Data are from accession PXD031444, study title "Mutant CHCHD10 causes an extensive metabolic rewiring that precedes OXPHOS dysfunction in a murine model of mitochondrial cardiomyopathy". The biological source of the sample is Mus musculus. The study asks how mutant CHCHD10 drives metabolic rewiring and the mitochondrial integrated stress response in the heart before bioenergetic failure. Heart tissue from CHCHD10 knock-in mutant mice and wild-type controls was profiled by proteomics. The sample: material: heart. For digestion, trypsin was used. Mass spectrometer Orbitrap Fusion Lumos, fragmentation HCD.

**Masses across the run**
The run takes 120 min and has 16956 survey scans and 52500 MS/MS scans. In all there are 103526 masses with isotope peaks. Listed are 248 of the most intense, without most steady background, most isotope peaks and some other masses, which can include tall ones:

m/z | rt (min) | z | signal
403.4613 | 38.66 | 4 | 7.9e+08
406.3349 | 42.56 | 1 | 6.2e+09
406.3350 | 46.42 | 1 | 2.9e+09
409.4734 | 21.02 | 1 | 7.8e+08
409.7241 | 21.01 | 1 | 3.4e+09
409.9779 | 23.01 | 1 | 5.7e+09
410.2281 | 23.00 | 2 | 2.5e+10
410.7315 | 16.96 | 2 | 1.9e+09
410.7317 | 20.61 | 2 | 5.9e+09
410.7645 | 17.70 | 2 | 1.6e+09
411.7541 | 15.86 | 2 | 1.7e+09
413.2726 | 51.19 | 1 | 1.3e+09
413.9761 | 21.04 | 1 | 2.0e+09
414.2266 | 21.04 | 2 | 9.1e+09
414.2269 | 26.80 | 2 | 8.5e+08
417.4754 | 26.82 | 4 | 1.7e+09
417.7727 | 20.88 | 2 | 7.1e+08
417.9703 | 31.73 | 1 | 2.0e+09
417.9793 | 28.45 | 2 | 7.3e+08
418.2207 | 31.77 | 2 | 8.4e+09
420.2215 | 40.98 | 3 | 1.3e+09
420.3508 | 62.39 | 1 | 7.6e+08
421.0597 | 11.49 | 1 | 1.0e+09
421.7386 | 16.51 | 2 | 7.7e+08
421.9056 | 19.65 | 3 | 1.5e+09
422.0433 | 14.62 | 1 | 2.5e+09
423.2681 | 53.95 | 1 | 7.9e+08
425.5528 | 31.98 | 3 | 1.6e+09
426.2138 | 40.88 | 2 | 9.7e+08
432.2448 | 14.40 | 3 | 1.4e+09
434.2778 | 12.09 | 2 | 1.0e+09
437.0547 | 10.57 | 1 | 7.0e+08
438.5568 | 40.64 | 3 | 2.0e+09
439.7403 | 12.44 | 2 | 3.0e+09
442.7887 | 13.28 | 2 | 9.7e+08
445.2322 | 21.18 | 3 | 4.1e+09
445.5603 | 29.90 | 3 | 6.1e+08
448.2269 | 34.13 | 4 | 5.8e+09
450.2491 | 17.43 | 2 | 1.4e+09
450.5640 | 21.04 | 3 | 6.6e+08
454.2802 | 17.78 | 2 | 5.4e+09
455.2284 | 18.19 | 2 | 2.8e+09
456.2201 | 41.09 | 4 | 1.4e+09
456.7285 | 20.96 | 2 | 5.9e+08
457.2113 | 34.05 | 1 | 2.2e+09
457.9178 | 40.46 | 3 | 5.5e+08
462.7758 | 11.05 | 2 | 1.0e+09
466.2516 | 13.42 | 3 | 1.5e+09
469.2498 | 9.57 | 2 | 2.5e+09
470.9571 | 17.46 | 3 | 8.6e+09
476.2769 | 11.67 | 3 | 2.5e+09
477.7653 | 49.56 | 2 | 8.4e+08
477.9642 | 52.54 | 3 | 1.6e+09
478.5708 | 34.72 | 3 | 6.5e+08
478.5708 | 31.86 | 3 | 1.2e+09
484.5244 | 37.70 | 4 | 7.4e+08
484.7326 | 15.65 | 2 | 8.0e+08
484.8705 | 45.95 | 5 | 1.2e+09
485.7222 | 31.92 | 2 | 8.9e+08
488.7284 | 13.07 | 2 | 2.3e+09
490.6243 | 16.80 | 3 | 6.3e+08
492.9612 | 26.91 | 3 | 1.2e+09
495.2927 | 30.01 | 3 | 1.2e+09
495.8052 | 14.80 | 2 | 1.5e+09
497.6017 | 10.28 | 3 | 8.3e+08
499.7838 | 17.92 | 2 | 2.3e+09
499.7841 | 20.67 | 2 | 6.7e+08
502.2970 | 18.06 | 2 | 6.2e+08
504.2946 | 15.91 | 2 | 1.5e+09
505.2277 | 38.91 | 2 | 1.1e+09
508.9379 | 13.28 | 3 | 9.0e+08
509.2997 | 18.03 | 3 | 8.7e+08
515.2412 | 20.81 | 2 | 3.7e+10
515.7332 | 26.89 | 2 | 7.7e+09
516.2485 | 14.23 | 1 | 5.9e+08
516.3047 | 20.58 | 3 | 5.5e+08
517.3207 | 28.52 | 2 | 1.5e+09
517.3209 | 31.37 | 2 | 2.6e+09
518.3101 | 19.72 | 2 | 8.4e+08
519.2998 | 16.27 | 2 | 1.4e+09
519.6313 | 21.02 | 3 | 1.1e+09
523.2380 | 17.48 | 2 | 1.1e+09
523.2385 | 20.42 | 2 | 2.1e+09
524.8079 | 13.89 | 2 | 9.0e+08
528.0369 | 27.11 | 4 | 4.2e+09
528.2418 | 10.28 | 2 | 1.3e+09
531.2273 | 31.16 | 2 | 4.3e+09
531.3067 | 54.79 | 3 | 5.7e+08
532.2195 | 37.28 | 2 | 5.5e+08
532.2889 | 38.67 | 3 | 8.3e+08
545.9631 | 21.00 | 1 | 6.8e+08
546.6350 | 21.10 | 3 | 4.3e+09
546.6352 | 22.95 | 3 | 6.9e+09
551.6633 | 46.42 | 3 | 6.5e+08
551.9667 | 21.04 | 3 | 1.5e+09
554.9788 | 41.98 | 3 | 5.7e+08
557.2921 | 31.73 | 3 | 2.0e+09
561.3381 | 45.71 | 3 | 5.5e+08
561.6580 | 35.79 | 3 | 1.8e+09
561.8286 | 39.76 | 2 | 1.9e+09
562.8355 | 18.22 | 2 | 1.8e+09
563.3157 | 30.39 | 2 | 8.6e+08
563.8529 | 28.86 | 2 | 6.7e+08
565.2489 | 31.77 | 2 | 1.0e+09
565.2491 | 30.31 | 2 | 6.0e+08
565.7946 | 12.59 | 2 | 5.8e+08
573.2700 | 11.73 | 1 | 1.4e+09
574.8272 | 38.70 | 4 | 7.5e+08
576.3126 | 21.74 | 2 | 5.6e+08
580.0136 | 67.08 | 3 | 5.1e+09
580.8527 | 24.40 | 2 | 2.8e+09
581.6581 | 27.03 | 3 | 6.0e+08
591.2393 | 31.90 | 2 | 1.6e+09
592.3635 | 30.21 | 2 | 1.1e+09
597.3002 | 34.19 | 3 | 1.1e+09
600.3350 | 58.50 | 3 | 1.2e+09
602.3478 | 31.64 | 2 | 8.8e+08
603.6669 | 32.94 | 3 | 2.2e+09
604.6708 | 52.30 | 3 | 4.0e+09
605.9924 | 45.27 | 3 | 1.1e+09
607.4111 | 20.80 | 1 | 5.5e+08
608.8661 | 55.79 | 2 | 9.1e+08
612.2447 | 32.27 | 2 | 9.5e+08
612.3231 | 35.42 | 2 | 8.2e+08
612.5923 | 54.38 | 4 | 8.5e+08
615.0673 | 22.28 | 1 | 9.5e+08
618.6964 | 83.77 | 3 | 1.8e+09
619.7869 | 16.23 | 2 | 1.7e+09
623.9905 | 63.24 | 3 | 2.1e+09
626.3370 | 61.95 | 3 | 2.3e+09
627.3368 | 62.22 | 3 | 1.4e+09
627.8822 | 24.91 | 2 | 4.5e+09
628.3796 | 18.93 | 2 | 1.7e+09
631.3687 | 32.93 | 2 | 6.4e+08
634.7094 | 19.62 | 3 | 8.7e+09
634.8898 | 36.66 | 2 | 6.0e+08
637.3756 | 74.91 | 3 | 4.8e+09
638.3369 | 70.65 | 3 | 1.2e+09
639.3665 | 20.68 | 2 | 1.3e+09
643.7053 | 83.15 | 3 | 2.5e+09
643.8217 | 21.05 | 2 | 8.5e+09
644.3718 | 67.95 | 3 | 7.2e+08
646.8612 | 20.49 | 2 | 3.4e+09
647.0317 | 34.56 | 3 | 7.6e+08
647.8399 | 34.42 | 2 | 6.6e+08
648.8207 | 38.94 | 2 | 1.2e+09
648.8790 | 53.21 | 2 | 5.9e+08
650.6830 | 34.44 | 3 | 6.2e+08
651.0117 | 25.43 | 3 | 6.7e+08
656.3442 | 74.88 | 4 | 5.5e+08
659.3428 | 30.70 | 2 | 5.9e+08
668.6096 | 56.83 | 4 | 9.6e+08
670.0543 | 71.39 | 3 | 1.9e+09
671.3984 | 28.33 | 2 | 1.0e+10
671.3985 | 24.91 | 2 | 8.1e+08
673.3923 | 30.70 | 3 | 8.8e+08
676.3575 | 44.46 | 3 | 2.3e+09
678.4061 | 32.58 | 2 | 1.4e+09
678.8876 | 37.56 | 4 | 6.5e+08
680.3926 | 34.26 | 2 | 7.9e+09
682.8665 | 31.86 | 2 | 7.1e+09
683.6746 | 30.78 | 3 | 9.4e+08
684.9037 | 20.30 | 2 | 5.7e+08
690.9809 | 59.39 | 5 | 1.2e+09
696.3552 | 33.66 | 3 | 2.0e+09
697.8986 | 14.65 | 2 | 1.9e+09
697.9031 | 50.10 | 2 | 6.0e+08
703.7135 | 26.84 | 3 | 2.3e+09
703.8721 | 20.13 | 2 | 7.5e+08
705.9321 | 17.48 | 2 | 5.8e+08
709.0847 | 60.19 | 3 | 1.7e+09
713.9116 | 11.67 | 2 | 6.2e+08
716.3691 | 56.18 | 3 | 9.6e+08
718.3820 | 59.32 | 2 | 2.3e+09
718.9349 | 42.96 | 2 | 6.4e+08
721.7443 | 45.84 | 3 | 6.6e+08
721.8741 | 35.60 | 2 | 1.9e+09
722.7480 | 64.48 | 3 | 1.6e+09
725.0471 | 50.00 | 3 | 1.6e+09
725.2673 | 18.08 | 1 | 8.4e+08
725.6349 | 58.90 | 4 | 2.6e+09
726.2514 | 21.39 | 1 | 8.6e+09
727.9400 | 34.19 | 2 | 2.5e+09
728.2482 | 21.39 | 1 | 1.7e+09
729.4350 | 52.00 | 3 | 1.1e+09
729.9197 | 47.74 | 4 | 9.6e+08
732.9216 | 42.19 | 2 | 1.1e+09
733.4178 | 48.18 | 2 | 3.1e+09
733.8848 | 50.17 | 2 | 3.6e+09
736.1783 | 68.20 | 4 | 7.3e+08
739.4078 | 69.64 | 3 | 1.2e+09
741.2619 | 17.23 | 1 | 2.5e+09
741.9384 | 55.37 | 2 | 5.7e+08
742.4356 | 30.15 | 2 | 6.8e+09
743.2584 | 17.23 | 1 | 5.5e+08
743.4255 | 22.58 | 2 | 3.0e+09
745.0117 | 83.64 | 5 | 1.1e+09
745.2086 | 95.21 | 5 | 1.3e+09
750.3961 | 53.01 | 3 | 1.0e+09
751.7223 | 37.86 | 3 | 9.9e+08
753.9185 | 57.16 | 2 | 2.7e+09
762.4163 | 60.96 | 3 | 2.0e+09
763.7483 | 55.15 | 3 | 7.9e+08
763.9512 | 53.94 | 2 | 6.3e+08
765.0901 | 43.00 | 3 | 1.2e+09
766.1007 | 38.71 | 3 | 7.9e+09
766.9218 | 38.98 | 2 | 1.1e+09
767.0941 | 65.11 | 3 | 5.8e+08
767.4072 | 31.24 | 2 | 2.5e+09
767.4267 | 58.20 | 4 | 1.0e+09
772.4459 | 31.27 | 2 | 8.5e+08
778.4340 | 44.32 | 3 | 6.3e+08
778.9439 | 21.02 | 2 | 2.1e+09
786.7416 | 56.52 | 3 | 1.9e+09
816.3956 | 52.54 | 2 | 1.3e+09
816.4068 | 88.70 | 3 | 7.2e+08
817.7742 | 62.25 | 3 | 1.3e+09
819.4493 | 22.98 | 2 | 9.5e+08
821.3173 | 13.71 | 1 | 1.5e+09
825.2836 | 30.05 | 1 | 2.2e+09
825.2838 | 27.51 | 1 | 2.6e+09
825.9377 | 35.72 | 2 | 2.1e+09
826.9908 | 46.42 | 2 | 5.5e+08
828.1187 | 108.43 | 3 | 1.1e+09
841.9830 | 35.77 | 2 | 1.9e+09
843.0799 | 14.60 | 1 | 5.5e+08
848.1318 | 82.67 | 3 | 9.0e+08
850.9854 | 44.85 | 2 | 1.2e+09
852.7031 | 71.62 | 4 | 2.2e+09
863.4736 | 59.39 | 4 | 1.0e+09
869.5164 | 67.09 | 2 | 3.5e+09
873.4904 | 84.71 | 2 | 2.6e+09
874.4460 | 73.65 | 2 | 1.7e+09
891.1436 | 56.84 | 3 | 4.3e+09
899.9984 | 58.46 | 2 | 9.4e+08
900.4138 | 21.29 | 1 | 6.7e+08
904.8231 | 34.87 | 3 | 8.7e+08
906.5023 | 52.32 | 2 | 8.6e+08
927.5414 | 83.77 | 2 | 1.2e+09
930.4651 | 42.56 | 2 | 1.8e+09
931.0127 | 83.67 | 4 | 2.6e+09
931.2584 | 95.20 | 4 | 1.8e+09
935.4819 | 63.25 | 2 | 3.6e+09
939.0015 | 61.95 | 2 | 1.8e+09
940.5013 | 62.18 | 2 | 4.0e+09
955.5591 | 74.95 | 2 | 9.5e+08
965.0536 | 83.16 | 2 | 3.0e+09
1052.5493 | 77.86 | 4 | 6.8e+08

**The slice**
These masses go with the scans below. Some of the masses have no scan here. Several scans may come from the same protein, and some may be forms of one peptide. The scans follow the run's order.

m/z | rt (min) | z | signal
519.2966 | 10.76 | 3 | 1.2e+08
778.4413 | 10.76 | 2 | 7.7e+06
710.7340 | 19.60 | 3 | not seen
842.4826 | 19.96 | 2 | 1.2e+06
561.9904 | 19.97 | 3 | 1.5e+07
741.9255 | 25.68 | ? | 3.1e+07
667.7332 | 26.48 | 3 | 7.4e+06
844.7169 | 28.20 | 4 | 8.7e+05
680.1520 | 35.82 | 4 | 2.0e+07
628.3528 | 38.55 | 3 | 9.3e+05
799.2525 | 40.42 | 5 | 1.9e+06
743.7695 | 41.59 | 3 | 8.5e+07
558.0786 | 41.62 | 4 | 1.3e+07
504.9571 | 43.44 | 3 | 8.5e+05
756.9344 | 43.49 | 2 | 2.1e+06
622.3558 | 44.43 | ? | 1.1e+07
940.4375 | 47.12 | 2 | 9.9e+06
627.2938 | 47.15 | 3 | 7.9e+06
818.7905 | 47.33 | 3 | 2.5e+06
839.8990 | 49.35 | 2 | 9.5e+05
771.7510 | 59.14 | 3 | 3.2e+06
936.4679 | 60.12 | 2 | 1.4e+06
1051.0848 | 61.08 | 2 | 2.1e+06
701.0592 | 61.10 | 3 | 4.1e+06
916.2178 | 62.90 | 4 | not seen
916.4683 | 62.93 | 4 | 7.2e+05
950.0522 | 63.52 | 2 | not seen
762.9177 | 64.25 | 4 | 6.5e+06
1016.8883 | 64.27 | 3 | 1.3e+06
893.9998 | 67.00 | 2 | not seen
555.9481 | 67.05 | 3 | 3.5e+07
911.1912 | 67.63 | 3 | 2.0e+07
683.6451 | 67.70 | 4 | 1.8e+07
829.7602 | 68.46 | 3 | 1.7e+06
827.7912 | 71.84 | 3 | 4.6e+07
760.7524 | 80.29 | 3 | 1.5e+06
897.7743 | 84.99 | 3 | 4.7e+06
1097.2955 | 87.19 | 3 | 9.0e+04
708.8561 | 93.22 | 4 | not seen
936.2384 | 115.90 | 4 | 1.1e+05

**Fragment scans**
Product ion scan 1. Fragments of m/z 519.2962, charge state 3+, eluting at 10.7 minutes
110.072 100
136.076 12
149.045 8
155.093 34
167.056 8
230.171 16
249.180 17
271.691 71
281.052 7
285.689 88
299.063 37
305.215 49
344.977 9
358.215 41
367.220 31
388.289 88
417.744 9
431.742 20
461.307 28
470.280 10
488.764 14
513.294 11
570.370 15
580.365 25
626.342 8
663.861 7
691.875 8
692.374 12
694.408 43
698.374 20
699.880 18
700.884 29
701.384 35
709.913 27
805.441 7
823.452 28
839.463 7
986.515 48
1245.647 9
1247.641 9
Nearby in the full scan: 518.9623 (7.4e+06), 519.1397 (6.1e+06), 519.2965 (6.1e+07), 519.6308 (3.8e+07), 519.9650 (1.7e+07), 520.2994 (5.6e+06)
What each peak is: 580.365 is y(2); 694.408 is y(3); 823.452 is y(4); 986.515 is y(5); 709.913 is y(6) 2+; 570.370 is b(2); 285.689 is b(2) 2+; 367.220 is b(3) 2+; 431.742 is b(4) 2+; 488.764 is b(5) 2+; 805.441 is y(4)-H2O; 358.215 is b(3)-H2O 2+; 513.294 is prec-H2O 3+; 839.463 is int. K[+304.2071]YEN; 110.072 is Imm-H; 136.076 is Imm-Y; 305.215 is cleaved tag
Top hit: HK[+304.2071]YENK[+304.2071]E
Assignment confidence: 99%

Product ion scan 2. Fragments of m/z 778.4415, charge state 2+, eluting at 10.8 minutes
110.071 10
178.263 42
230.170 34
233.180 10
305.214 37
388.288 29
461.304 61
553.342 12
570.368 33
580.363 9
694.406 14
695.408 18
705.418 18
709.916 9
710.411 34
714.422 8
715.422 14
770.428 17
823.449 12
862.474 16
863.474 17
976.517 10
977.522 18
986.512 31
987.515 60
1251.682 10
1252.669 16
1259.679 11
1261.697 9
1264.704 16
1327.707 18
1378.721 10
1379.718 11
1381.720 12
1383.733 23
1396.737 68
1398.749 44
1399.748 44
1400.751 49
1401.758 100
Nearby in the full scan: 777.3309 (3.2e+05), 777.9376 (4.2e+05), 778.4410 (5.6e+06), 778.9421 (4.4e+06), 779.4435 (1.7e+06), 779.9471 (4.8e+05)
Same neutral mass as scan 1, in a different charge state and at about the same time. Recurring here: that scan's b(2), y(2), y(3), y(4), y(5) and y(6) 2+.
What each peak is: 580.363 is y(2); 694.406 is y(3); 823.449 is y(4); 986.512 is y(5); 709.916 is y(6) 2+; 570.368 is b(2); 862.474 is b(4); 976.517 is b(5); 553.342 is b(2)-NH3; 715.422 is b(3)-H2O; 110.071 is Imm-H; 305.214 is cleaved tag; 863.474 is b(4) 13C
Top hit: HK[+304.2071]YENK[+304.2071]E
Assignment confidence: 99%

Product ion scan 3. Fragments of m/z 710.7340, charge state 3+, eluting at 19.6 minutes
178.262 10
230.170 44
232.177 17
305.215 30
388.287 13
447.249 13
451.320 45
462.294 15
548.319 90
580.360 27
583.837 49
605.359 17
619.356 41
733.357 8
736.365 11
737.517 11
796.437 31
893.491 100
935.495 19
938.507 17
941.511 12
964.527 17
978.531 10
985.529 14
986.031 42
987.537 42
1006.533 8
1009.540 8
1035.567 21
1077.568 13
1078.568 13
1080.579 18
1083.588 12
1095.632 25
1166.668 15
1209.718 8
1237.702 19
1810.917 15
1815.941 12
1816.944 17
What each peak is: 451.320 is y(1); 580.360 is y(2); 796.437 is y(4); 893.491 is y(5); 447.249 is y(5) 2+; 964.527 is y(6); 1035.567 is y(7); 737.517 is b(1); 462.294 is b(3) 2+; 1095.632 is b(5); 548.319 is b(5) 2+; 1166.668 is b(6); 583.837 is b(6) 2+; 1237.702 is b(7); 619.356 is b(7) 2+; 305.215 is cleaved tag
Top hit: [+304.2071]-K[+304.2071]GEGDAAPSEEK[+304.2071]
Assignment confidence: 99%

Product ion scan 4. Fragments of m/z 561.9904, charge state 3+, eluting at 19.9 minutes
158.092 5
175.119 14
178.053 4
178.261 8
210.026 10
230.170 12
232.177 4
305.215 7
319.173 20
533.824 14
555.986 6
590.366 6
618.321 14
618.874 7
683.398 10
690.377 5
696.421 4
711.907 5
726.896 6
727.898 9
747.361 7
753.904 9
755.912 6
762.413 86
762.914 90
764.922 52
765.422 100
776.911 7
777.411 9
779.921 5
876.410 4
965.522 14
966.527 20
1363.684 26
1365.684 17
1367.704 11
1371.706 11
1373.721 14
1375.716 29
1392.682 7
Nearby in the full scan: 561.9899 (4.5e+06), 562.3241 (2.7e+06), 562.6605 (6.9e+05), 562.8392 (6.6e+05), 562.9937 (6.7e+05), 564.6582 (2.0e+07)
What each peak is: 175.119 is y(1); 319.173 is y(3); 618.321 is y(6); 747.361 is y(7); 876.410 is y(8); 533.824 is b(4) 2+; 590.366 is b(5) 2+; 618.874 is b(6) 2+; 683.398 is b(7) 2+; 711.907 is b(8) 2+; 158.092 is y(1)-NH3; 555.986 is prec-H2O 3+; 305.215 is cleaved tag
Top hit: [+304.2071]-AK[+304.2071]EELGEGSR
Assignment confidence: 99%

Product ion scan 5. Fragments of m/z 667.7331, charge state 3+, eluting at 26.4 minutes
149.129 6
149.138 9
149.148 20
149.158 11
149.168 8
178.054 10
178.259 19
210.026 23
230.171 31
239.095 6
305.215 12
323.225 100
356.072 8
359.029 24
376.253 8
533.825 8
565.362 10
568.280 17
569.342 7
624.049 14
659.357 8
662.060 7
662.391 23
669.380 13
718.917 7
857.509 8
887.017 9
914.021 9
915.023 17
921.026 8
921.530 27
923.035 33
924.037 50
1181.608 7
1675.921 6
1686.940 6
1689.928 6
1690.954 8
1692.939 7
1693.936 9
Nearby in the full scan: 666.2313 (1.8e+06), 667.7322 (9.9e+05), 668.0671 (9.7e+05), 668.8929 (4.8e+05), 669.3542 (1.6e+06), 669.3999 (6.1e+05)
What each peak is: 565.362 is y(2); 376.253 is b(1); 533.825 is b(4) 2+; 569.342 is b(5) 2+; 669.380 is b(7) 2+; 718.917 is b(8) 2+; 662.060 is prec-NH3 3+; 305.215 is cleaved tag
Top hit: [+304.2071]-AEK[+304.2071]EAAEVK[+304.2071]N
Assignment confidence: 90%

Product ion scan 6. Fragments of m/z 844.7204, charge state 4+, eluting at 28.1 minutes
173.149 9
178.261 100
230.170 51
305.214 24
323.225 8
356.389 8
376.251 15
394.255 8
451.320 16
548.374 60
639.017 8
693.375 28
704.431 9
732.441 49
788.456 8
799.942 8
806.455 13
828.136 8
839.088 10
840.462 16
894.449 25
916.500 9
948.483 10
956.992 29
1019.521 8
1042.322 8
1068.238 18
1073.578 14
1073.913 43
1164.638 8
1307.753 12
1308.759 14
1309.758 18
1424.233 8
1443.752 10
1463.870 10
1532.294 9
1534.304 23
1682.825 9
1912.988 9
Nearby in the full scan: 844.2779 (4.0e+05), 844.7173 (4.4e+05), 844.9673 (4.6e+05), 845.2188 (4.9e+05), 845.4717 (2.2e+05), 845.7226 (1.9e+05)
What each peak is: 451.320 is y(1); 548.374 is y(2); 806.455 is y(4); 1463.870 is y(8); 732.441 is y(8) 2+; 828.136 is y(15) 3+; 376.251 is b(1); 693.375 is b(4); 894.449 is b(6); 1912.988 is b(13); 956.992 is b(13) 2+; 788.456 is y(4)-H2O; 948.483 is b(13)-NH3 2+; 840.462 is prec-NH3 4+; 704.431 is int. PSSK[+304.2071]; 305.214 is cleaved tag
Top hit: [+304.2071]-ATTDNSPSSK[+304.2071]AEDGPAK[+304.2071]EEPK[+304.2071]
Assignment confidence: 90%

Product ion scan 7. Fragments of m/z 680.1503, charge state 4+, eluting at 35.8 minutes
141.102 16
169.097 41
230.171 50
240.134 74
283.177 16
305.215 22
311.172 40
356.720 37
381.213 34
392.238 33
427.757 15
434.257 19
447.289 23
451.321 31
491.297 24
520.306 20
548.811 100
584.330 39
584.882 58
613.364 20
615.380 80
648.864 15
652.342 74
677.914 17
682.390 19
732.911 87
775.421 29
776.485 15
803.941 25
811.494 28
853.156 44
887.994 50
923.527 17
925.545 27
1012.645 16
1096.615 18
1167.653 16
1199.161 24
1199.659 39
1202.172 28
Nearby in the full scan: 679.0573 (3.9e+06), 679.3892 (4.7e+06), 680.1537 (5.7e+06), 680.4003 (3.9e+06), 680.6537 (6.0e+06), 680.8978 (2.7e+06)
What each peak is: 451.321 is y(1); 584.882 is y(5) 2+; 677.914 is y(7) 2+; 811.494 is y(10) 2+; 434.257 is b(1); 491.297 is b(3) 2+; 1096.615 is b(4); 548.811 is b(4) 2+; 1167.653 is b(5); 584.330 is b(5) 2+; 682.390 is b(7) 2+; 775.421 is b(9) 2+; 305.215 is cleaved tag
Top hit: [+304.2071]-EK[+304.2071]DDAPVADGVEK[+304.2071]K[+304.2071]
Assignment confidence: 99%

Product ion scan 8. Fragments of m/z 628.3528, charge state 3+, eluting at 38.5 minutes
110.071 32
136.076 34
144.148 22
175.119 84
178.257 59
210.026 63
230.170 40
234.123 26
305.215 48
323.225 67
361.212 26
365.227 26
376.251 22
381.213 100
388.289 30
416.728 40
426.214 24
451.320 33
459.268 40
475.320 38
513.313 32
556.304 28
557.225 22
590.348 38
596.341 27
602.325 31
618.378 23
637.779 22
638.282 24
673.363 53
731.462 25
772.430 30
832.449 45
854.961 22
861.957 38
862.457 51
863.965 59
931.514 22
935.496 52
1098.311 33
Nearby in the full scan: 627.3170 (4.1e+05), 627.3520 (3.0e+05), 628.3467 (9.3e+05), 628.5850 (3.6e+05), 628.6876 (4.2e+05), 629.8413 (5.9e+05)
What each peak is: 175.119 is y(1); 459.268 is y(4); 618.378 is b(3); 731.462 is b(4); 854.961 is b(13) 2+; 110.071 is Imm-H; 305.215 is cleaved tag
Top hit: [+304.2071]-EIAIHIGDRDNAVR
Assignment confidence: 90%

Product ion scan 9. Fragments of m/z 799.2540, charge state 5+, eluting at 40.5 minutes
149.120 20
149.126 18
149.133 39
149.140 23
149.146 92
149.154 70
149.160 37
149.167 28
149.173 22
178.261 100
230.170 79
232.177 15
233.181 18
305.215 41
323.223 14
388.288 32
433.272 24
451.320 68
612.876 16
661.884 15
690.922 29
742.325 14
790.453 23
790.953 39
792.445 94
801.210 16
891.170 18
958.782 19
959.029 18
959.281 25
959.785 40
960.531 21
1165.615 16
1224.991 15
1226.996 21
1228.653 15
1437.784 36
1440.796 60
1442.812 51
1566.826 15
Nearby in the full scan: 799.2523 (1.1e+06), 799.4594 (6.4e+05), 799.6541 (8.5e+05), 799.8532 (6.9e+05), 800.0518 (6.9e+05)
What each peak is: 451.320 is y(1); 792.445 is y(4); 612.876 is y(5) 2+; 690.922 is y(7) 2+; 433.272 is b(1); 661.884 is b(6) 2+; 1566.826 is b(8); 305.215 is cleaved tag
Top hit: [+304.2071]-QVEK[+304.2071]NDEDQK[+304.2071]IEQDGVK[+304.2071]PEDK[+304.2071]
Assignment confidence: 90%

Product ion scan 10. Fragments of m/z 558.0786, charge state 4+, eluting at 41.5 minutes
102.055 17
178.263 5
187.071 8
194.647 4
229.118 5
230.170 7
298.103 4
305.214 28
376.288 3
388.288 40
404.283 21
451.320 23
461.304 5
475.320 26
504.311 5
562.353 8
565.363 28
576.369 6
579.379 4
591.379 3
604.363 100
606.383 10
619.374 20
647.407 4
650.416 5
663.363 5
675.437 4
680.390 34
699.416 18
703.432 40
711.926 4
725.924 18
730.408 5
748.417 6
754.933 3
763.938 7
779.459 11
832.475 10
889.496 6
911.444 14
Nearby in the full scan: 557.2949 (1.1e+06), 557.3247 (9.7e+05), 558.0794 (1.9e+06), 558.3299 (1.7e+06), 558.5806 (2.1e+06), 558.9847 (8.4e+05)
What each peak is: 451.320 is y(1); 565.363 is y(2); 680.390 is y(3); 779.459 is y(4); 606.383 is y(5) 2+; 699.416 is y(7) 2+; 763.938 is y(8) 2+; 404.283 is b(1); 475.320 is b(2); 604.363 is b(3); 703.432 is b(4); 832.475 is b(5); 889.496 is b(6); 725.924 is b(8) 2+; 663.363 is y(3)-NH3; 754.933 is y(8)-H2O 2+; 376.288 is a(1); 576.369 is a(3); 675.437 is a(4); 187.071 is int. EG; 229.118 is int. EV; 562.353 is int. EK[+304.2071]; 619.374 is int. GEK[+304.2071]; 647.407 is int. K[+304.2071]VD; 748.417 is int. EGEK[+304.2071]; 102.055 is Imm-E; 305.214 is cleaved tag
Top hit: [+304.2071]-VAEVEGEK[+304.2071]VDNK[+304.2071]
Assignment confidence: 99%

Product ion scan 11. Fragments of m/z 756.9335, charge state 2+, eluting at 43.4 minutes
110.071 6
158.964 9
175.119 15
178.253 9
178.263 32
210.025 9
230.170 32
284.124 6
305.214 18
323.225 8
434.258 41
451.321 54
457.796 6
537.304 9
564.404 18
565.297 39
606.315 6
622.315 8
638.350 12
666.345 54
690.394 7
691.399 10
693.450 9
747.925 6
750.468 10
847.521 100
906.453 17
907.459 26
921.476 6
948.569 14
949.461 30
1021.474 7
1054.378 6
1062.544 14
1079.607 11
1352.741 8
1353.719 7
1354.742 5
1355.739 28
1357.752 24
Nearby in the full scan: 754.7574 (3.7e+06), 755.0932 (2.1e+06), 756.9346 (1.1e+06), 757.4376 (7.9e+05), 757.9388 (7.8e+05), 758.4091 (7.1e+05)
What each peak is: 451.321 is y(1); 564.404 is y(2); 693.450 is y(3); 750.468 is y(4); 847.521 is y(5); 948.569 is y(6); 1079.607 is y(7); 434.258 is b(1); 565.297 is b(2); 666.345 is b(3); 949.461 is b(6); 1062.544 is b(7); 537.304 is a(2); 638.350 is a(3); 747.925 is prec-H2O 2+; 284.124 is int. PGE; 305.214 is cleaved tag
Top hit: [+304.2071]-EMTPGEIK[+304.2071]
Assignment confidence: 99%

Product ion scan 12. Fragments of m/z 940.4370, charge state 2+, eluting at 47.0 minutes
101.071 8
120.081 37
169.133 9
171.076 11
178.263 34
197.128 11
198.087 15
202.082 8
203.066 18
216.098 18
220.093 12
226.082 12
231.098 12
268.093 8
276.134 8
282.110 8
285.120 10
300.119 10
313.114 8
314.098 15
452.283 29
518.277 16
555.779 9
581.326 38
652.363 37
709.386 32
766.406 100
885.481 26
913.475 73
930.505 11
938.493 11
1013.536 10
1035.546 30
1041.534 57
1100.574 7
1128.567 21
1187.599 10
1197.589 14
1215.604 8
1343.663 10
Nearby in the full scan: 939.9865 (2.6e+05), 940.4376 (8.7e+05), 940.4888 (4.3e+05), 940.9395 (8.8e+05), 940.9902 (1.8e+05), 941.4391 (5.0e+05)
What each peak is: 220.093 is y(2); 452.283 is b(1); 581.326 is b(2); 652.363 is b(3); 709.386 is b(4); 766.406 is b(5); 913.475 is b(6); 1041.534 is b(7); 1128.567 is b(8); 1215.604 is b(9); 1343.663 is b(10); 202.082 is y(2)-H2O; 203.066 is y(2)-NH3; 1197.589 is b(9)-H2O; 885.481 is a(6); 1013.536 is a(7); 1100.574 is a(8); 1187.599 is a(9); 198.087 is int. QS-H2O; 216.098 is int. QS; 231.098 is int. TE; 276.134 is int. FQ; 101.071 is Imm-Q; 120.081 is Imm-F
Top hit: [+304.2071]-FEAGGFQSSQSTENS
Assignment confidence: 99%

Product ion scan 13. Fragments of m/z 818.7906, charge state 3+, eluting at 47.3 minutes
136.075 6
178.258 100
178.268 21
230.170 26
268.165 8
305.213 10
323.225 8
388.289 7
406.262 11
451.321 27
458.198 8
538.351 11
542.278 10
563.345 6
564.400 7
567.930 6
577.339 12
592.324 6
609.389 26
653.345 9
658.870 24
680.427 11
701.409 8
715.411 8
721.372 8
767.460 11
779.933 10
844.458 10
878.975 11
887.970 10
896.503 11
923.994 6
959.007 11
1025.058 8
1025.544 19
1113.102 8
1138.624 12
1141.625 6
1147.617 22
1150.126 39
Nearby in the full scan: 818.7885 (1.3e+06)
What each peak is: 451.321 is y(1); 538.351 is y(2); 609.389 is y(3); 680.427 is y(4); 767.460 is y(5); 896.503 is y(6); 1025.544 is y(7); 1138.624 is y(8); 1025.058 is y(13) 2+; 406.262 is b(1); 592.324 is b(3); 721.372 is b(4); 577.339 is b(5) 2+; 658.870 is b(6) 2+; 715.411 is b(7) 2+; 779.933 is b(8) 2+; 844.458 is b(9) 2+; 887.970 is b(10) 2+; 959.007 is b(12) 2+; 878.975 is b(10)-H2O 2+; 136.075 is Imm-Y; 305.213 is cleaved tag
Top hit: [+304.2071]-TGEEK[+304.2071]YIEESAASK[+304.2071]
Assignment confidence: 99%

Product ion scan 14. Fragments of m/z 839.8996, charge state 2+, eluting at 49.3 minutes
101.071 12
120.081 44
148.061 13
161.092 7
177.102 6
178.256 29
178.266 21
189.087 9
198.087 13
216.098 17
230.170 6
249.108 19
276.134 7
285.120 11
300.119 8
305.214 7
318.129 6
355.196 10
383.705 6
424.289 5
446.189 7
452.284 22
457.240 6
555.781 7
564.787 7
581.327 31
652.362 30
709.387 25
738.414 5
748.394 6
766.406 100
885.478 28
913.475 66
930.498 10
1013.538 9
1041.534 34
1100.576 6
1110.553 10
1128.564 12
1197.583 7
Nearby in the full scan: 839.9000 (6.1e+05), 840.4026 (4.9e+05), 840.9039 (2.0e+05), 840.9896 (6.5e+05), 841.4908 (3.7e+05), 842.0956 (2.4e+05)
Compared with scan 12, this peptide measures about 201.07 Da lighter. The peaks in common include that scan's b(1), b(2), b(3), b(4), b(5), b(6), b(7) and b(8).
What each peak is: 148.061 is y(1); 249.108 is y(2); 452.284 is b(1); 581.327 is b(2); 652.362 is b(3); 709.387 is b(4); 766.406 is b(5); 913.475 is b(6); 1041.534 is b(7); 1128.564 is b(8); 318.129 is y(3)-H2O; 446.189 is y(4)-H2O; 748.394 is b(5)-H2O; 1110.553 is b(8)-H2O; 1197.583 is b(9)-H2O; 424.289 is a(1); 738.414 is a(5); 885.478 is a(6); 1013.538 is a(7); 1100.576 is a(8); 161.092 is int. ST-CO; 189.087 is int. ST; 198.087 is int. QS-H2O; 216.098 is int. QS; 276.134 is int. FQ; 101.071 is Imm-Q; 120.081 is Imm-F; 305.214 is cleaved tag
Top hit: [+304.2071]-FEAGGFQSSQSTE
Assignment confidence: 99%

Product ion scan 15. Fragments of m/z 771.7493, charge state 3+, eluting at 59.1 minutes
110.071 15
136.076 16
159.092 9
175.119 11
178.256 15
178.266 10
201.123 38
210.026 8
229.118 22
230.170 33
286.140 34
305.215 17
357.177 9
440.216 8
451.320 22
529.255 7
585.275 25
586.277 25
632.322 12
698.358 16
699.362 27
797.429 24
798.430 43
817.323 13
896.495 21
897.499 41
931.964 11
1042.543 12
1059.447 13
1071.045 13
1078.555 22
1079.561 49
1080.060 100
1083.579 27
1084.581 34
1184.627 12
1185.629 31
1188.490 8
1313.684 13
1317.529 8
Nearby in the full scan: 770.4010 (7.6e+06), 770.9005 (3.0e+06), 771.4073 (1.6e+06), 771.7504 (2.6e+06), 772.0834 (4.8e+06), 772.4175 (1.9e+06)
What each peak is: none
Top hit: unassigned

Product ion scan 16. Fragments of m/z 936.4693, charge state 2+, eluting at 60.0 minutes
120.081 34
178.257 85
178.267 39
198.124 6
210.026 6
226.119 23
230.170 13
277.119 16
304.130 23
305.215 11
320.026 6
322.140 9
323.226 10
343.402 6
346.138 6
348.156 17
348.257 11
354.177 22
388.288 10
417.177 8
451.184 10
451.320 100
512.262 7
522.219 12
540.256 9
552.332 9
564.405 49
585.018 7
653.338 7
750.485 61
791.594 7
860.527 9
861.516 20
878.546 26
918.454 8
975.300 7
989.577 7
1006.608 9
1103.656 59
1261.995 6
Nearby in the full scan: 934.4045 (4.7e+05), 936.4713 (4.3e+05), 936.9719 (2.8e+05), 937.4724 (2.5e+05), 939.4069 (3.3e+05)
What each peak is: 451.320 is y(1); 564.405 is y(2); 750.485 is y(3); 878.546 is y(4); 1006.608 is y(5); 1103.656 is y(6); 552.332 is y(6) 2+; 322.140 is b(3); 451.184 is b(4); 522.219 is b(5); 861.516 is y(4)-NH3; 989.577 is y(5)-NH3; 304.130 is b(3)-H2O; 198.124 is int. PQ-CO; 226.119 is int. PQ; 277.119 is int. FE; 348.156 is int. FEA; 354.177 is int. PQQ; 540.256 is int. PQQW; 653.338 is int. PQQWI; 120.081 is Imm-F; 305.215 is cleaved tag
Top hit: SSFEASC[+57.0215]PQQWIK[+304.2071]
Assignment confidence: 99%

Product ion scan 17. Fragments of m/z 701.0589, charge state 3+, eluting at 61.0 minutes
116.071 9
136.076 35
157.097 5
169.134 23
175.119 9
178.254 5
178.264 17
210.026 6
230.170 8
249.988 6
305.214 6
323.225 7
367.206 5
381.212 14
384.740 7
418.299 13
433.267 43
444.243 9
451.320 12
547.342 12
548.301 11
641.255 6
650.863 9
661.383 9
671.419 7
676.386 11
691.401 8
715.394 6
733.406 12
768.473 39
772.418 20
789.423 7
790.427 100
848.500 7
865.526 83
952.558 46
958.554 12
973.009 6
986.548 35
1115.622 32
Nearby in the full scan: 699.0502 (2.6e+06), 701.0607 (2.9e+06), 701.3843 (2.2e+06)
What each peak is: 175.119 is y(1); 671.419 is y(6); 768.473 is y(7); 384.740 is y(7) 2+; 865.526 is y(8); 433.267 is y(8) 2+; 952.558 is y(9); 1115.622 is y(10); 418.299 is b(1); 547.342 is b(2); 676.386 is b(3); 733.406 is b(4); 790.427 is b(5); 986.548 is b(7); 848.500 is y(8)-NH3; 715.394 is b(4)-H2O; 772.418 is b(5)-H2O; 958.554 is a(7); 136.076 is Imm-Y; 305.214 is cleaved tag
Top hit: [+304.2071]-LEEGGPVYSPPAQVVVR
Assignment confidence: 99%

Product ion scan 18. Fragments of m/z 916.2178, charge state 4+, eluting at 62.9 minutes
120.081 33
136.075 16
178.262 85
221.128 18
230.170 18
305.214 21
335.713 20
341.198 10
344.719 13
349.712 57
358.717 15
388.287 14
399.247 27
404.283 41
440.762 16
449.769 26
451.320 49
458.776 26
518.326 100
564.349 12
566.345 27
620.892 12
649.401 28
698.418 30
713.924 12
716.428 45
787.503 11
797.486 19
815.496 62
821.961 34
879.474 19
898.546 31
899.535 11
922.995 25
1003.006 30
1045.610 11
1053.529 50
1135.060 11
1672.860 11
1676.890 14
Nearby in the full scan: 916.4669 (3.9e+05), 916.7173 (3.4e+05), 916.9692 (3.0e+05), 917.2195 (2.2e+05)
What each peak is: 451.320 is y(1); 566.345 is y(2); 564.349 is y(4) 2+; 620.892 is y(5) 2+; 649.401 is y(6) 2+; 713.924 is y(7) 2+; 821.961 is y(9) 2+; 879.474 is y(10) 2+; 922.995 is y(11) 2+; 1003.006 is y(12) 2+; 1053.529 is y(13) 2+; 1135.060 is y(14) 2+; 404.283 is b(1); 518.326 is b(2); 716.428 is b(4); 815.496 is b(5); 698.418 is b(4)-H2O; 797.486 is b(5)-H2O; 787.503 is a(5); 120.081 is Imm-F; 136.075 is Imm-Y; 305.214 is cleaved tag
Top hit: [+304.2071]-VNPTVTFSENYTC[+57.0215]SDSEEGLEK[+304.2071]DK[+304.2071]
Assignment confidence: 99%

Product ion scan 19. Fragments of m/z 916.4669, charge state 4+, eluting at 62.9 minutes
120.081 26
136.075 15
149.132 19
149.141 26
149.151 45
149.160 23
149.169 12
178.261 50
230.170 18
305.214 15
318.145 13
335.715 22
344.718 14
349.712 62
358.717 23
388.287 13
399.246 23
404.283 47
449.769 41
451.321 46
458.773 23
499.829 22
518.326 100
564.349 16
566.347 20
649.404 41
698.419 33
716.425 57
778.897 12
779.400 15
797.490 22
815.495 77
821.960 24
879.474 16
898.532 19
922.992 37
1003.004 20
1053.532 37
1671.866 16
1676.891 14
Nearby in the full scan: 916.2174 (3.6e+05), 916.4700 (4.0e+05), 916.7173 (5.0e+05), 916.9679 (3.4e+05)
What each peak is: 451.321 is y(1); 566.347 is y(2); 499.829 is y(3) 2+; 564.349 is y(4) 2+; 649.404 is y(6) 2+; 821.960 is y(9) 2+; 879.474 is y(10) 2+; 922.992 is y(11) 2+; 1003.004 is y(12) 2+; 1053.532 is y(13) 2+; 404.283 is b(1); 518.326 is b(2); 716.425 is b(4); 815.495 is b(5); 698.419 is b(4)-H2O; 797.490 is b(5)-H2O; 898.532 is b(6)-H2O; 120.081 is Imm-F; 136.075 is Imm-Y; 305.214 is cleaved tag
Top hit: [+304.2071]-VNPTVTFSENYTC[+57.0215]SDSEEGLEK[+304.2071]DK[+304.2071] via the M+1 peak
Assignment confidence: 98%

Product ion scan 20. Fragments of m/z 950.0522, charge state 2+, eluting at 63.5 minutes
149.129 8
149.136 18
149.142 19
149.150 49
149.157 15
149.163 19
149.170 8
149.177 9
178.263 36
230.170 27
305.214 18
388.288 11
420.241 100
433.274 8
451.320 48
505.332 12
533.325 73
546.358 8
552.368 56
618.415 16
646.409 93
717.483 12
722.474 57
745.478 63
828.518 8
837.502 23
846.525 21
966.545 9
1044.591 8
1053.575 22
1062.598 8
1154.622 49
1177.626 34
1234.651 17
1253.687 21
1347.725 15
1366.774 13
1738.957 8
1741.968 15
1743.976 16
What each peak is: 451.320 is y(1); 552.368 is y(2); 722.474 is y(4); 837.502 is y(5); 966.545 is y(6); 1053.575 is y(7); 1154.622 is y(8); 1253.687 is y(9); 1366.774 is y(10); 420.241 is b(1); 533.325 is b(2); 646.409 is b(3); 745.478 is b(4); 846.525 is b(5); 1062.598 is b(7); 1177.626 is b(8); 1234.651 is b(9); 1347.725 is b(10); 828.518 is b(5)-H2O; 1044.591 is b(7)-H2O; 505.332 is a(2); 618.415 is a(3); 717.483 is a(4); 305.214 is cleaved tag
Top hit: [+304.2071]-DILVTSEDGITK[+304.2071]
Assignment confidence: 99%

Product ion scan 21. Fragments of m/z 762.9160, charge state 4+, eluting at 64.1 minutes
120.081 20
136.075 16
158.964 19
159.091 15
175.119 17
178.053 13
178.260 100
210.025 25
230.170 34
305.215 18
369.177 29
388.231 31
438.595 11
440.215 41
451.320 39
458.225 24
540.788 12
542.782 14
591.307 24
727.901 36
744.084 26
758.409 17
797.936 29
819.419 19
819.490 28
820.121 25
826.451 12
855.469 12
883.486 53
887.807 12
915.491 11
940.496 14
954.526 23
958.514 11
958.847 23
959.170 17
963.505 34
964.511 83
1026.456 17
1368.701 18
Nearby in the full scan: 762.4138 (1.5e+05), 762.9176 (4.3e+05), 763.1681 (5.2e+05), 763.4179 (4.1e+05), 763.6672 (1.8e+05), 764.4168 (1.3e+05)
What each peak is: 175.119 is y(1); 388.231 is y(3); 727.901 is y(10) 2+; 744.084 is y(14) 3+; 820.121 is y(16) 3+; 591.307 is b(3); 819.419 is b(5); 797.936 is b(9) 2+; 964.511 is b(12) 2+; 887.807 is b(16) 3+; 958.847 is b(18) 3+; 758.409 is prec-H2O 4+; 136.075 is Imm-Y; 305.215 is cleaved tag
Top hit: [+304.2071]-NGDLDEVK[+304.2071]DYVAK[+304.2071]GEDVNR
Assignment confidence: 90%

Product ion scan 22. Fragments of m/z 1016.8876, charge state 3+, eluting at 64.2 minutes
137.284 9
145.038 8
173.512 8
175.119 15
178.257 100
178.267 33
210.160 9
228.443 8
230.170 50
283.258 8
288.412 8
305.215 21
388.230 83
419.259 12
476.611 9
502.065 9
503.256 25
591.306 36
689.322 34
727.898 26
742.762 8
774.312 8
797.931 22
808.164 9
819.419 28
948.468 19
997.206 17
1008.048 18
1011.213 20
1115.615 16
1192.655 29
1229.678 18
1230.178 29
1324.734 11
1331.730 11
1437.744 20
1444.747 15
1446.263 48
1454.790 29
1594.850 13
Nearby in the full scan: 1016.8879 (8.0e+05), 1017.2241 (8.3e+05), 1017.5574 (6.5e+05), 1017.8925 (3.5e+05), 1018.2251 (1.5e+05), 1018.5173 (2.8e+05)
The same neutral mass as scan 21, in a different charge state and at about the same time. The peaks in common include scan 21's b(3), b(5), b(9) 2+, y(1), y(3) and y(10) 2+.
What each peak is: 175.119 is y(1); 388.230 is y(3); 503.256 is y(4); 689.322 is y(6); 1192.655 is y(8); 1454.790 is y(10); 727.898 is y(10) 2+; 1115.615 is y(14) 2+; 1229.678 is y(16) 2+; 419.259 is b(1); 591.306 is b(3); 819.419 is b(5); 948.468 is b(6); 1594.850 is b(9); 797.931 is b(9) 2+; 1011.213 is prec-NH3 3+; 305.215 is cleaved tag; 1230.178 is y(16) 2+ 13C
Top hit: [+304.2071]-NGDLDEVK[+304.2071]DYVAK[+304.2071]GEDVNR
Assignment confidence: 99%

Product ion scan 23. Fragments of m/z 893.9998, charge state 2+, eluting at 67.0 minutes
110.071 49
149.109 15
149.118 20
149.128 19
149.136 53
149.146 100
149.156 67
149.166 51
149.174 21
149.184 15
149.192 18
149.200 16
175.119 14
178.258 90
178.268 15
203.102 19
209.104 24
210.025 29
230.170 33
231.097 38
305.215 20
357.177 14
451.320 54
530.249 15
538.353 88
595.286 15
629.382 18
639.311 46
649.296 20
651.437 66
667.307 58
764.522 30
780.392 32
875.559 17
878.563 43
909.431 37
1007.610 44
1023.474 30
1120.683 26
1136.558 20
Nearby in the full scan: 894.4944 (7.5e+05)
What each peak is: 451.320 is y(1); 538.353 is y(2); 651.437 is y(3); 764.522 is y(4); 878.563 is y(5); 1007.610 is y(6); 1120.683 is y(7); 629.382 is y(8) 2+; 231.097 is b(2); 530.249 is b(5); 667.307 is b(6); 780.392 is b(7); 909.431 is b(8); 1023.474 is b(9); 1136.558 is b(10); 649.296 is b(6)-H2O; 203.102 is a(2); 639.311 is a(6); 209.104 is int. AH; 357.177 is int. LEN; 110.071 is Imm-H; 305.215 is cleaved tag
Top hit: TELDAHLENLLSK[+304.2071]
Assignment confidence: 99%

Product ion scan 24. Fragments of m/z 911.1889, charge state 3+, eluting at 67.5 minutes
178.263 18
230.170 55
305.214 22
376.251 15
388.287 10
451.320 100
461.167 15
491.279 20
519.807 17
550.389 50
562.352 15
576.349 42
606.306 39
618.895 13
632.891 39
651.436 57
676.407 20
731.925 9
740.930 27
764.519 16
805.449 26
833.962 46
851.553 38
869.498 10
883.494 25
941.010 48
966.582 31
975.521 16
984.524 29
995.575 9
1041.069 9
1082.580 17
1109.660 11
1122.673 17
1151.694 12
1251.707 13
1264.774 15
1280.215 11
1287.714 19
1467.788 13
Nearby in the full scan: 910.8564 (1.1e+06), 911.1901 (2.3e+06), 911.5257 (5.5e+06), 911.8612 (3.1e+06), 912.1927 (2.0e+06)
What each peak is: 451.320 is y(1); 550.389 is y(2); 651.436 is y(3); 764.519 is y(4); 851.553 is y(5); 966.582 is y(6); 1122.673 is y(8); 1251.707 is y(9); 1467.788 is y(11); 376.251 is b(1); 491.279 is b(2); 606.306 is b(3); 519.807 is b(4) 2+; 1151.694 is b(5); 576.349 is b(5) 2+; 1264.774 is b(6); 632.891 is b(6) 2+; 676.407 is b(7) 2+; 740.930 is b(8) 2+; 805.449 is b(9) 2+; 833.962 is b(10) 2+; 883.494 is b(11) 2+; 941.010 is b(12) 2+; 984.524 is b(13) 2+; 1041.069 is b(14) 2+; 731.925 is b(8)-H2O 2+; 975.521 is b(13)-H2O 2+; 1082.580 is b(15)-H2O 2+; 305.214 is cleaved tag
Top hit: [+304.2071]-ADDK[+304.2071]LISEEGVDSLTVK[+304.2071]
Assignment confidence: 99%

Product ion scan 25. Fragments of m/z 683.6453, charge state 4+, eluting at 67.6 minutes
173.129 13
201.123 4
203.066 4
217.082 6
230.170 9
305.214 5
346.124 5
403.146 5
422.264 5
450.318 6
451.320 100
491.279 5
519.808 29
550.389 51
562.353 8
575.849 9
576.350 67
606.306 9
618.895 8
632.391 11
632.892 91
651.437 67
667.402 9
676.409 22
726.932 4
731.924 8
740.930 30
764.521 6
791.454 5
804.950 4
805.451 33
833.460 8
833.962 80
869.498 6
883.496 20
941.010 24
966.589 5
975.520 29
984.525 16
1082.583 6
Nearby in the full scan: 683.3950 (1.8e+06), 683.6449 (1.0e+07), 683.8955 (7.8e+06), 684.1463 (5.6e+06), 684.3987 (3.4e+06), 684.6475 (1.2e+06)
Same neutral mass as scan 24, in a different charge state and at about the same time. The peaks in common include that scan's b(11) 2+, b(12) 2+, b(13) 2+, y(1), y(2), y(3), y(4) and y(6).
What each peak is: 451.320 is y(1); 550.389 is y(2); 651.437 is y(3); 764.521 is y(4); 966.589 is y(6); 491.279 is b(2); 606.306 is b(3); 519.808 is b(4) 2+; 576.350 is b(5) 2+; 632.892 is b(6) 2+; 676.409 is b(7) 2+; 740.930 is b(8) 2+; 805.451 is b(9) 2+; 833.962 is b(10) 2+; 883.496 is b(11) 2+; 941.010 is b(12) 2+; 984.525 is b(13) 2+; 667.402 is b(7)-H2O 2+; 731.924 is b(8)-H2O 2+; 975.520 is b(13)-H2O 2+; 1082.583 is b(15)-H2O 2+; 173.129 is int. IS-CO; 201.123 is int. IS; 203.066 is int. DS; 217.082 is int. SE; 346.124 is int. SEE; 403.146 is int. SEEG; 305.214 is cleaved tag
Top hit: [+304.2071]-ADDK[+304.2071]LISEEGVDSLTVK[+304.2071]
Assignment confidence: 99%

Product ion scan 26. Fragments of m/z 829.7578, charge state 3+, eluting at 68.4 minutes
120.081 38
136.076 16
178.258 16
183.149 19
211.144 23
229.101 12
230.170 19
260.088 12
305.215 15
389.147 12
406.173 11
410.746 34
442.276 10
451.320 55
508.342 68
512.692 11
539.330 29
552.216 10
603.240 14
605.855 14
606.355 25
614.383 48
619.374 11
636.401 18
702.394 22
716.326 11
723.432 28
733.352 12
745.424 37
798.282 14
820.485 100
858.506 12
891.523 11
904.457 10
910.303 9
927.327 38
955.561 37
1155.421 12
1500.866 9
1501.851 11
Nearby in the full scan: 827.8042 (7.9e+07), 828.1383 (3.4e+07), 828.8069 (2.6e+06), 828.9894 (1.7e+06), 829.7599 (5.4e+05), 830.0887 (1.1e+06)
What each peak is: 451.320 is y(1); 508.342 is y(2); 636.401 is y(3); 723.432 is y(4); 820.485 is y(5); 410.746 is y(5) 2+; 891.523 is y(6); 406.173 is b(3); 733.352 is b(6); 619.374 is y(3)-NH3; 389.147 is b(3)-NH3; 603.240 is b(5)-NH3; 716.326 is b(6)-NH3; 136.076 is Imm-Y; 305.215 is cleaved tag
Top hit: QNYVDLVSSLSSSSEAPSQGK[+304.2071]
Assignment confidence: 90%

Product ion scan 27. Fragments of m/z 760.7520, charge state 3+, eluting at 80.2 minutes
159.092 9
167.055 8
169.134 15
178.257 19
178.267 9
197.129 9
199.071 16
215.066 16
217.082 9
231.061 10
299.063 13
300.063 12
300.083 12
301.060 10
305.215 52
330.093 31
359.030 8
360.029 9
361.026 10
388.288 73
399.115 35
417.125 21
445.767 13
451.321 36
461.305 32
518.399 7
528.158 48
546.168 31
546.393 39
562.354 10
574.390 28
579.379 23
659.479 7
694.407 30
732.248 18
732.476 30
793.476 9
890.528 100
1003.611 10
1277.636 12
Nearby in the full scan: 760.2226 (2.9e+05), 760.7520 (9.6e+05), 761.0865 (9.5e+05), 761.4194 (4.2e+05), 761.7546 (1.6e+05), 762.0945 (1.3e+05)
What each peak is: 451.321 is y(1); 579.379 is y(2); 694.407 is y(3); 793.476 is y(4); 890.528 is y(5); 445.767 is y(5) 2+; 1003.611 is y(6); 215.066 is b(2); 330.093 is b(3); 417.125 is b(4); 546.168 is b(5); 732.248 is b(6); 1277.636 is b(8); 562.354 is y(2)-NH3; 399.115 is b(4)-H2O; 528.158 is b(5)-H2O; 169.134 is int. PV-CO; 197.129 is int. PV; 199.071 is int. SE-H2O; 217.082 is int. SE; 231.061 is int. DD; 518.399 is int. LK[+304.2071]-CO; 546.393 is int. LK[+304.2071]; 659.479 is int. LK[+304.2071]L; 732.476 is int. WLK[+304.2071]; 159.092 is Imm-W; 305.215 is cleaved tag
Top hit: [+42.0106]-GDDSEWLK[+304.2071]LPVDQK[+304.2071]
Assignment confidence: 99%

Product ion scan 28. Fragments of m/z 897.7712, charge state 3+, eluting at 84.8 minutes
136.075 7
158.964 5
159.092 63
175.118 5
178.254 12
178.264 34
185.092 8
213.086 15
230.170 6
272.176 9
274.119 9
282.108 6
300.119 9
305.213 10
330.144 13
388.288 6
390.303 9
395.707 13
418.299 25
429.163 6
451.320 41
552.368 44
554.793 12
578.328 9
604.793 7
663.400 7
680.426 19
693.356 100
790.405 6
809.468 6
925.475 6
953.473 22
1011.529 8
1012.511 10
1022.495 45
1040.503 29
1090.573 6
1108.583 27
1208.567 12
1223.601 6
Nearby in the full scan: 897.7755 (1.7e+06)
What each peak is: 451.320 is y(1); 552.368 is y(2); 680.426 is y(3); 809.468 is y(4); 1011.529 is y(6); 1108.583 is y(7); 554.793 is y(7) 2+; 1223.601 is y(8); 418.299 is b(1); 578.328 is b(2); 693.356 is b(3); 790.405 is b(4); 953.473 is b(5); 1040.503 is b(6); 663.400 is y(3)-NH3; 1090.573 is y(7)-H2O; 1022.495 is b(6)-H2O; 1208.567 is b(7)-H2O; 390.303 is a(1); 925.475 is a(5); 1012.511 is a(6); 185.092 is int. DP-CO; 213.086 is int. DP; 274.119 is int. SW; 282.108 is int. PDS-H2O; 300.119 is int. PDS; 429.163 is int. PDSE; 136.075 is Imm-Y; 159.092 is Imm-W; 305.213 is cleaved tag
Top hit: [+304.2071]-IC[+57.0215]DPYSWLEDPDSEQTK[+304.2071]
Assignment confidence: 90%

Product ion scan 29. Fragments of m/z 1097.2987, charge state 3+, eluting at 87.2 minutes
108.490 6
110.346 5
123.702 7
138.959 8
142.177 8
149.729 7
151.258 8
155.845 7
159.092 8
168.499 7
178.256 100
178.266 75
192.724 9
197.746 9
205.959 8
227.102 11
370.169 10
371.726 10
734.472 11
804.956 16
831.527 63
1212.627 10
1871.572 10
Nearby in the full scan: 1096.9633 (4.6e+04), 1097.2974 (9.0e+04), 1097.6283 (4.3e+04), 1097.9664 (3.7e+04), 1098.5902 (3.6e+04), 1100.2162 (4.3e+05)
What each peak is: 734.472 is y(4); 831.527 is y(5); 804.956 is b(8) 2+; 159.092 is Imm-W
Top hit: [+304.2071]-EK[+304.2071]EELIEEWQPEPLVPPVSK[+304.2071] via the M+1 peak
Assignment confidence: 60%

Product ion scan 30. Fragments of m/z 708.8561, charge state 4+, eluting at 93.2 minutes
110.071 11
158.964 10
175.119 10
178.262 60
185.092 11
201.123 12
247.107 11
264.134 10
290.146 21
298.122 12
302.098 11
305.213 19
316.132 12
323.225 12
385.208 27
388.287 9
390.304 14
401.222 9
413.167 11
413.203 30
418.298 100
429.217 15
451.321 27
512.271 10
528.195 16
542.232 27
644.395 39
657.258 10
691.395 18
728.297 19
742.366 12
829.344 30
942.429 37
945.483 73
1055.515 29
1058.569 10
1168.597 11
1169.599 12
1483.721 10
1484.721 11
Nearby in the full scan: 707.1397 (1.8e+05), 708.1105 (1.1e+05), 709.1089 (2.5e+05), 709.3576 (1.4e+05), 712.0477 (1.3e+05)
What each peak is: 175.119 is y(1); 290.146 is y(2); 542.232 is y(4); 657.258 is y(5); 728.297 is y(6); 829.344 is y(7); 942.429 is y(8); 1055.515 is y(9); 1168.597 is y(10); 1483.721 is y(13); 742.366 is y(13) 2+; 418.298 is b(1); 644.395 is b(3); 945.483 is b(6); 1058.569 is b(7); 1169.599 is b(8)-NH3; 390.304 is a(1); 185.092 is int. PS; 298.122 is int. PSM-H2O; 302.098 is int. ADD; 316.132 is int. PSM; 413.167 is int. PEAD; 429.217 is int. PSML; 528.195 is int. PEADD; 110.071 is Imm-H; 305.213 is cleaved tag; 1484.721 is y(13) 13C
Top hit: [+304.2071]-LPEADDIQYPSMLLLTADHDDR
Assignment confidence: 99%

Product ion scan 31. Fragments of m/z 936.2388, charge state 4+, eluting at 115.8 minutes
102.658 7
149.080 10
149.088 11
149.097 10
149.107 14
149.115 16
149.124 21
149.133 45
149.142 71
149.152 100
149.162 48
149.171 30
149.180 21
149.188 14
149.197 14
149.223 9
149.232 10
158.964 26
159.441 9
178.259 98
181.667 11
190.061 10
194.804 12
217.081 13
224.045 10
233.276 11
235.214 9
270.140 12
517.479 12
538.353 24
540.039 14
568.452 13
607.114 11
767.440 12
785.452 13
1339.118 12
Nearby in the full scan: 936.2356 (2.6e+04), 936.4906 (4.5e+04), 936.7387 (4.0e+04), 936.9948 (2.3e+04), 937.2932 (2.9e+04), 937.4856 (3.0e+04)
What each peak is: none
Top hit: unassigned

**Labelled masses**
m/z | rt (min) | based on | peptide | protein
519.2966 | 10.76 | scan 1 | HK[+304.2071]YENK[+304.2071]E | Uqcr10
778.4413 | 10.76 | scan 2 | HK[+304.2071]YENK[+304.2071]E | Uqcr10
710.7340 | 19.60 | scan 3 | [+304.2071]-K[+304.2071]GEGDAAPSEEK[+304.2071] | Gap43
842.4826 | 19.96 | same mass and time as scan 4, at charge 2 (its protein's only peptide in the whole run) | [+304.2071]-AK[+304.2071]EELGEGSR | Tmem38a (rests on one peptide)
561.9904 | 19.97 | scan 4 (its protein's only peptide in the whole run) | [+304.2071]-AK[+304.2071]EELGEGSR | Tmem38a (rests on one peptide)
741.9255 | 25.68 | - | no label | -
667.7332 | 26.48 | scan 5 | [+304.2071]-AEK[+304.2071]EAAEVK[+304.2071]N | Letm1
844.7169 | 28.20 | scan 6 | [+304.2071]-ATTDNSPSSK[+304.2071]AEDGPAK[+304.2071]EEPK[+304.2071] | Gap43
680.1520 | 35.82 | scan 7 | [+304.2071]-EK[+304.2071]DDAPVADGVEK[+304.2071]K[+304.2071] | Gap43
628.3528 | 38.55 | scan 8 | [+304.2071]-EIAIHIGDRDNAVR | Ckap5
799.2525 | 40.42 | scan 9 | [+304.2071]-QVEK[+304.2071]NDEDQK[+304.2071]IEQDGVK[+304.2071]PEDK[+304.2071] | Gap43
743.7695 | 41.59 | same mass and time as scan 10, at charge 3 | [+304.2071]-VAEVEGEK[+304.2071]VDNK[+304.2071] | Letm1
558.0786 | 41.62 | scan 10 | [+304.2071]-VAEVEGEK[+304.2071]VDNK[+304.2071] | Letm1
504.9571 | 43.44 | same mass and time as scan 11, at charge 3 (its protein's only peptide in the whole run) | [+304.2071]-EMTPGEIK[+304.2071] | Phka1 (rests on one peptide)
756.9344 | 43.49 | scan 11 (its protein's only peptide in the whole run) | [+304.2071]-EMTPGEIK[+304.2071] | Phka1 (rests on one peptide)
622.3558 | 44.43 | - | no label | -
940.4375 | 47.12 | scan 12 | [+304.2071]-FEAGGFQSSQSTENS | Coa6
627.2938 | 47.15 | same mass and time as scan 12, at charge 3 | [+304.2071]-FEAGGFQSSQSTENS | Coa6
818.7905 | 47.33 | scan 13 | [+304.2071]-TGEEK[+304.2071]YIEESAASK[+304.2071] | Letm1
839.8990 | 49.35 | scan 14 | [+304.2071]-FEAGGFQSSQSTE | Coa6
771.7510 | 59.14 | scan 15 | no label | -
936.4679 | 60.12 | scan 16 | SSFEASC[+57.0215]PQQWIK[+304.2071] | Coa6
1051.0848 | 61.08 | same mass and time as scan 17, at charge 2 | [+304.2071]-LEEGGPVYSPPAQVVVR | Letm1
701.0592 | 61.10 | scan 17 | [+304.2071]-LEEGGPVYSPPAQVVVR | Letm1
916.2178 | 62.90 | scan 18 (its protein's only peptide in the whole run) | [+304.2071]-VNPTVTFSENYTC[+57.0215]SDSEEGLEK[+304.2071]DK[+304.2071] | Pde3a (rests on one peptide)
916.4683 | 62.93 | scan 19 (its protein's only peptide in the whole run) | [+304.2071]-VNPTVTFSENYTC[+57.0215]SDSEEGLEK[+304.2071]DK[+304.2071] via the M+1 peak | Pde3a (rests on one peptide)
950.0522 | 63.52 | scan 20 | [+304.2071]-DILVTSEDGITK[+304.2071] | Eci2 (or a close relative)
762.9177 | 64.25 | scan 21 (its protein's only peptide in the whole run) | [+304.2071]-NGDLDEVK[+304.2071]DYVAK[+304.2071]GEDVNR | Mtpn (rests on one peptide)
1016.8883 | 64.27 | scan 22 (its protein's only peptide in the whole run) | [+304.2071]-NGDLDEVK[+304.2071]DYVAK[+304.2071]GEDVNR | Mtpn (rests on one peptide)
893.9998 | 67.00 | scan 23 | TELDAHLENLLSK[+304.2071] | Sh3glb1
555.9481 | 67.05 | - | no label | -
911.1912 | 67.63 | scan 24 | [+304.2071]-ADDK[+304.2071]LISEEGVDSLTVK[+304.2071] | Letm1
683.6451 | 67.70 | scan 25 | [+304.2071]-ADDK[+304.2071]LISEEGVDSLTVK[+304.2071] | Letm1
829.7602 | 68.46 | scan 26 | QNYVDLVSSLSSSSEAPSQGK[+304.2071] | Eci2
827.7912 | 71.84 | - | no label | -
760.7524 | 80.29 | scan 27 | [+42.0106]-GDDSEWLK[+304.2071]LPVDQK[+304.2071] | Ckap5
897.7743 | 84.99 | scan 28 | [+304.2071]-IC[+57.0215]DPYSWLEDPDSEQTK[+304.2071] | Prep
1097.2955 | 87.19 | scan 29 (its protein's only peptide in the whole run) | [+304.2071]-EK[+304.2071]EELIEEWQPEPLVPPVSK[+304.2071] via the M+1 peak (uncertain) | Sptlc1, if the peptide is right (rests on one peptide)
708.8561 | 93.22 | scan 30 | [+304.2071]-LPEADDIQYPSMLLLTADHDDR | Prep
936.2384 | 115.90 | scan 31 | no label | -

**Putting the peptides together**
- Scans 3, 6, 7 and 9: 4 peptides of Neuromodulin (Gap43, P06837). These scans cover residues 10-30, 68-81, 114-125 and 137-157 of its 227 residues.
- Scans 5, 10, 13, 17, 24 and 25: 5 peptides of Mitochondrial proton/calcium exchanger protein (Letm1, Q9Z2I0). These scans cover residues 133-149, 356-372, 451-462, 592-605 and 729-738 of its 738 residues.
- Scans 8 and 27: 2 peptides of Cytoskeleton-associated protein 5 (Ckap5, A2AGT5). These scans cover residues 2-15 and 1370-1383 of its 2032 residues.
- Scans 12, 14 and 16: 3 peptides of Cytochrome c oxidase assembly factor 6 homolog (Coa6, Q8BGD8). These scans cover residues 38-50 and 65-79 of its 79 residues.
- Scans 20 and 26: 2 peptides of Enoyl-CoA delta isomerase 2 (Eci2, Q9WUR2). These scans cover residues 107-127 and 139-150 of its 391 residues. 1 of the peptides could also come from a close relative.
- Scans 28 and 30: 2 peptides of Prolyl endopeptidase (Prep, Q9QUR6). These scans cover residues 24-40 and 622-643 of its 710 residues.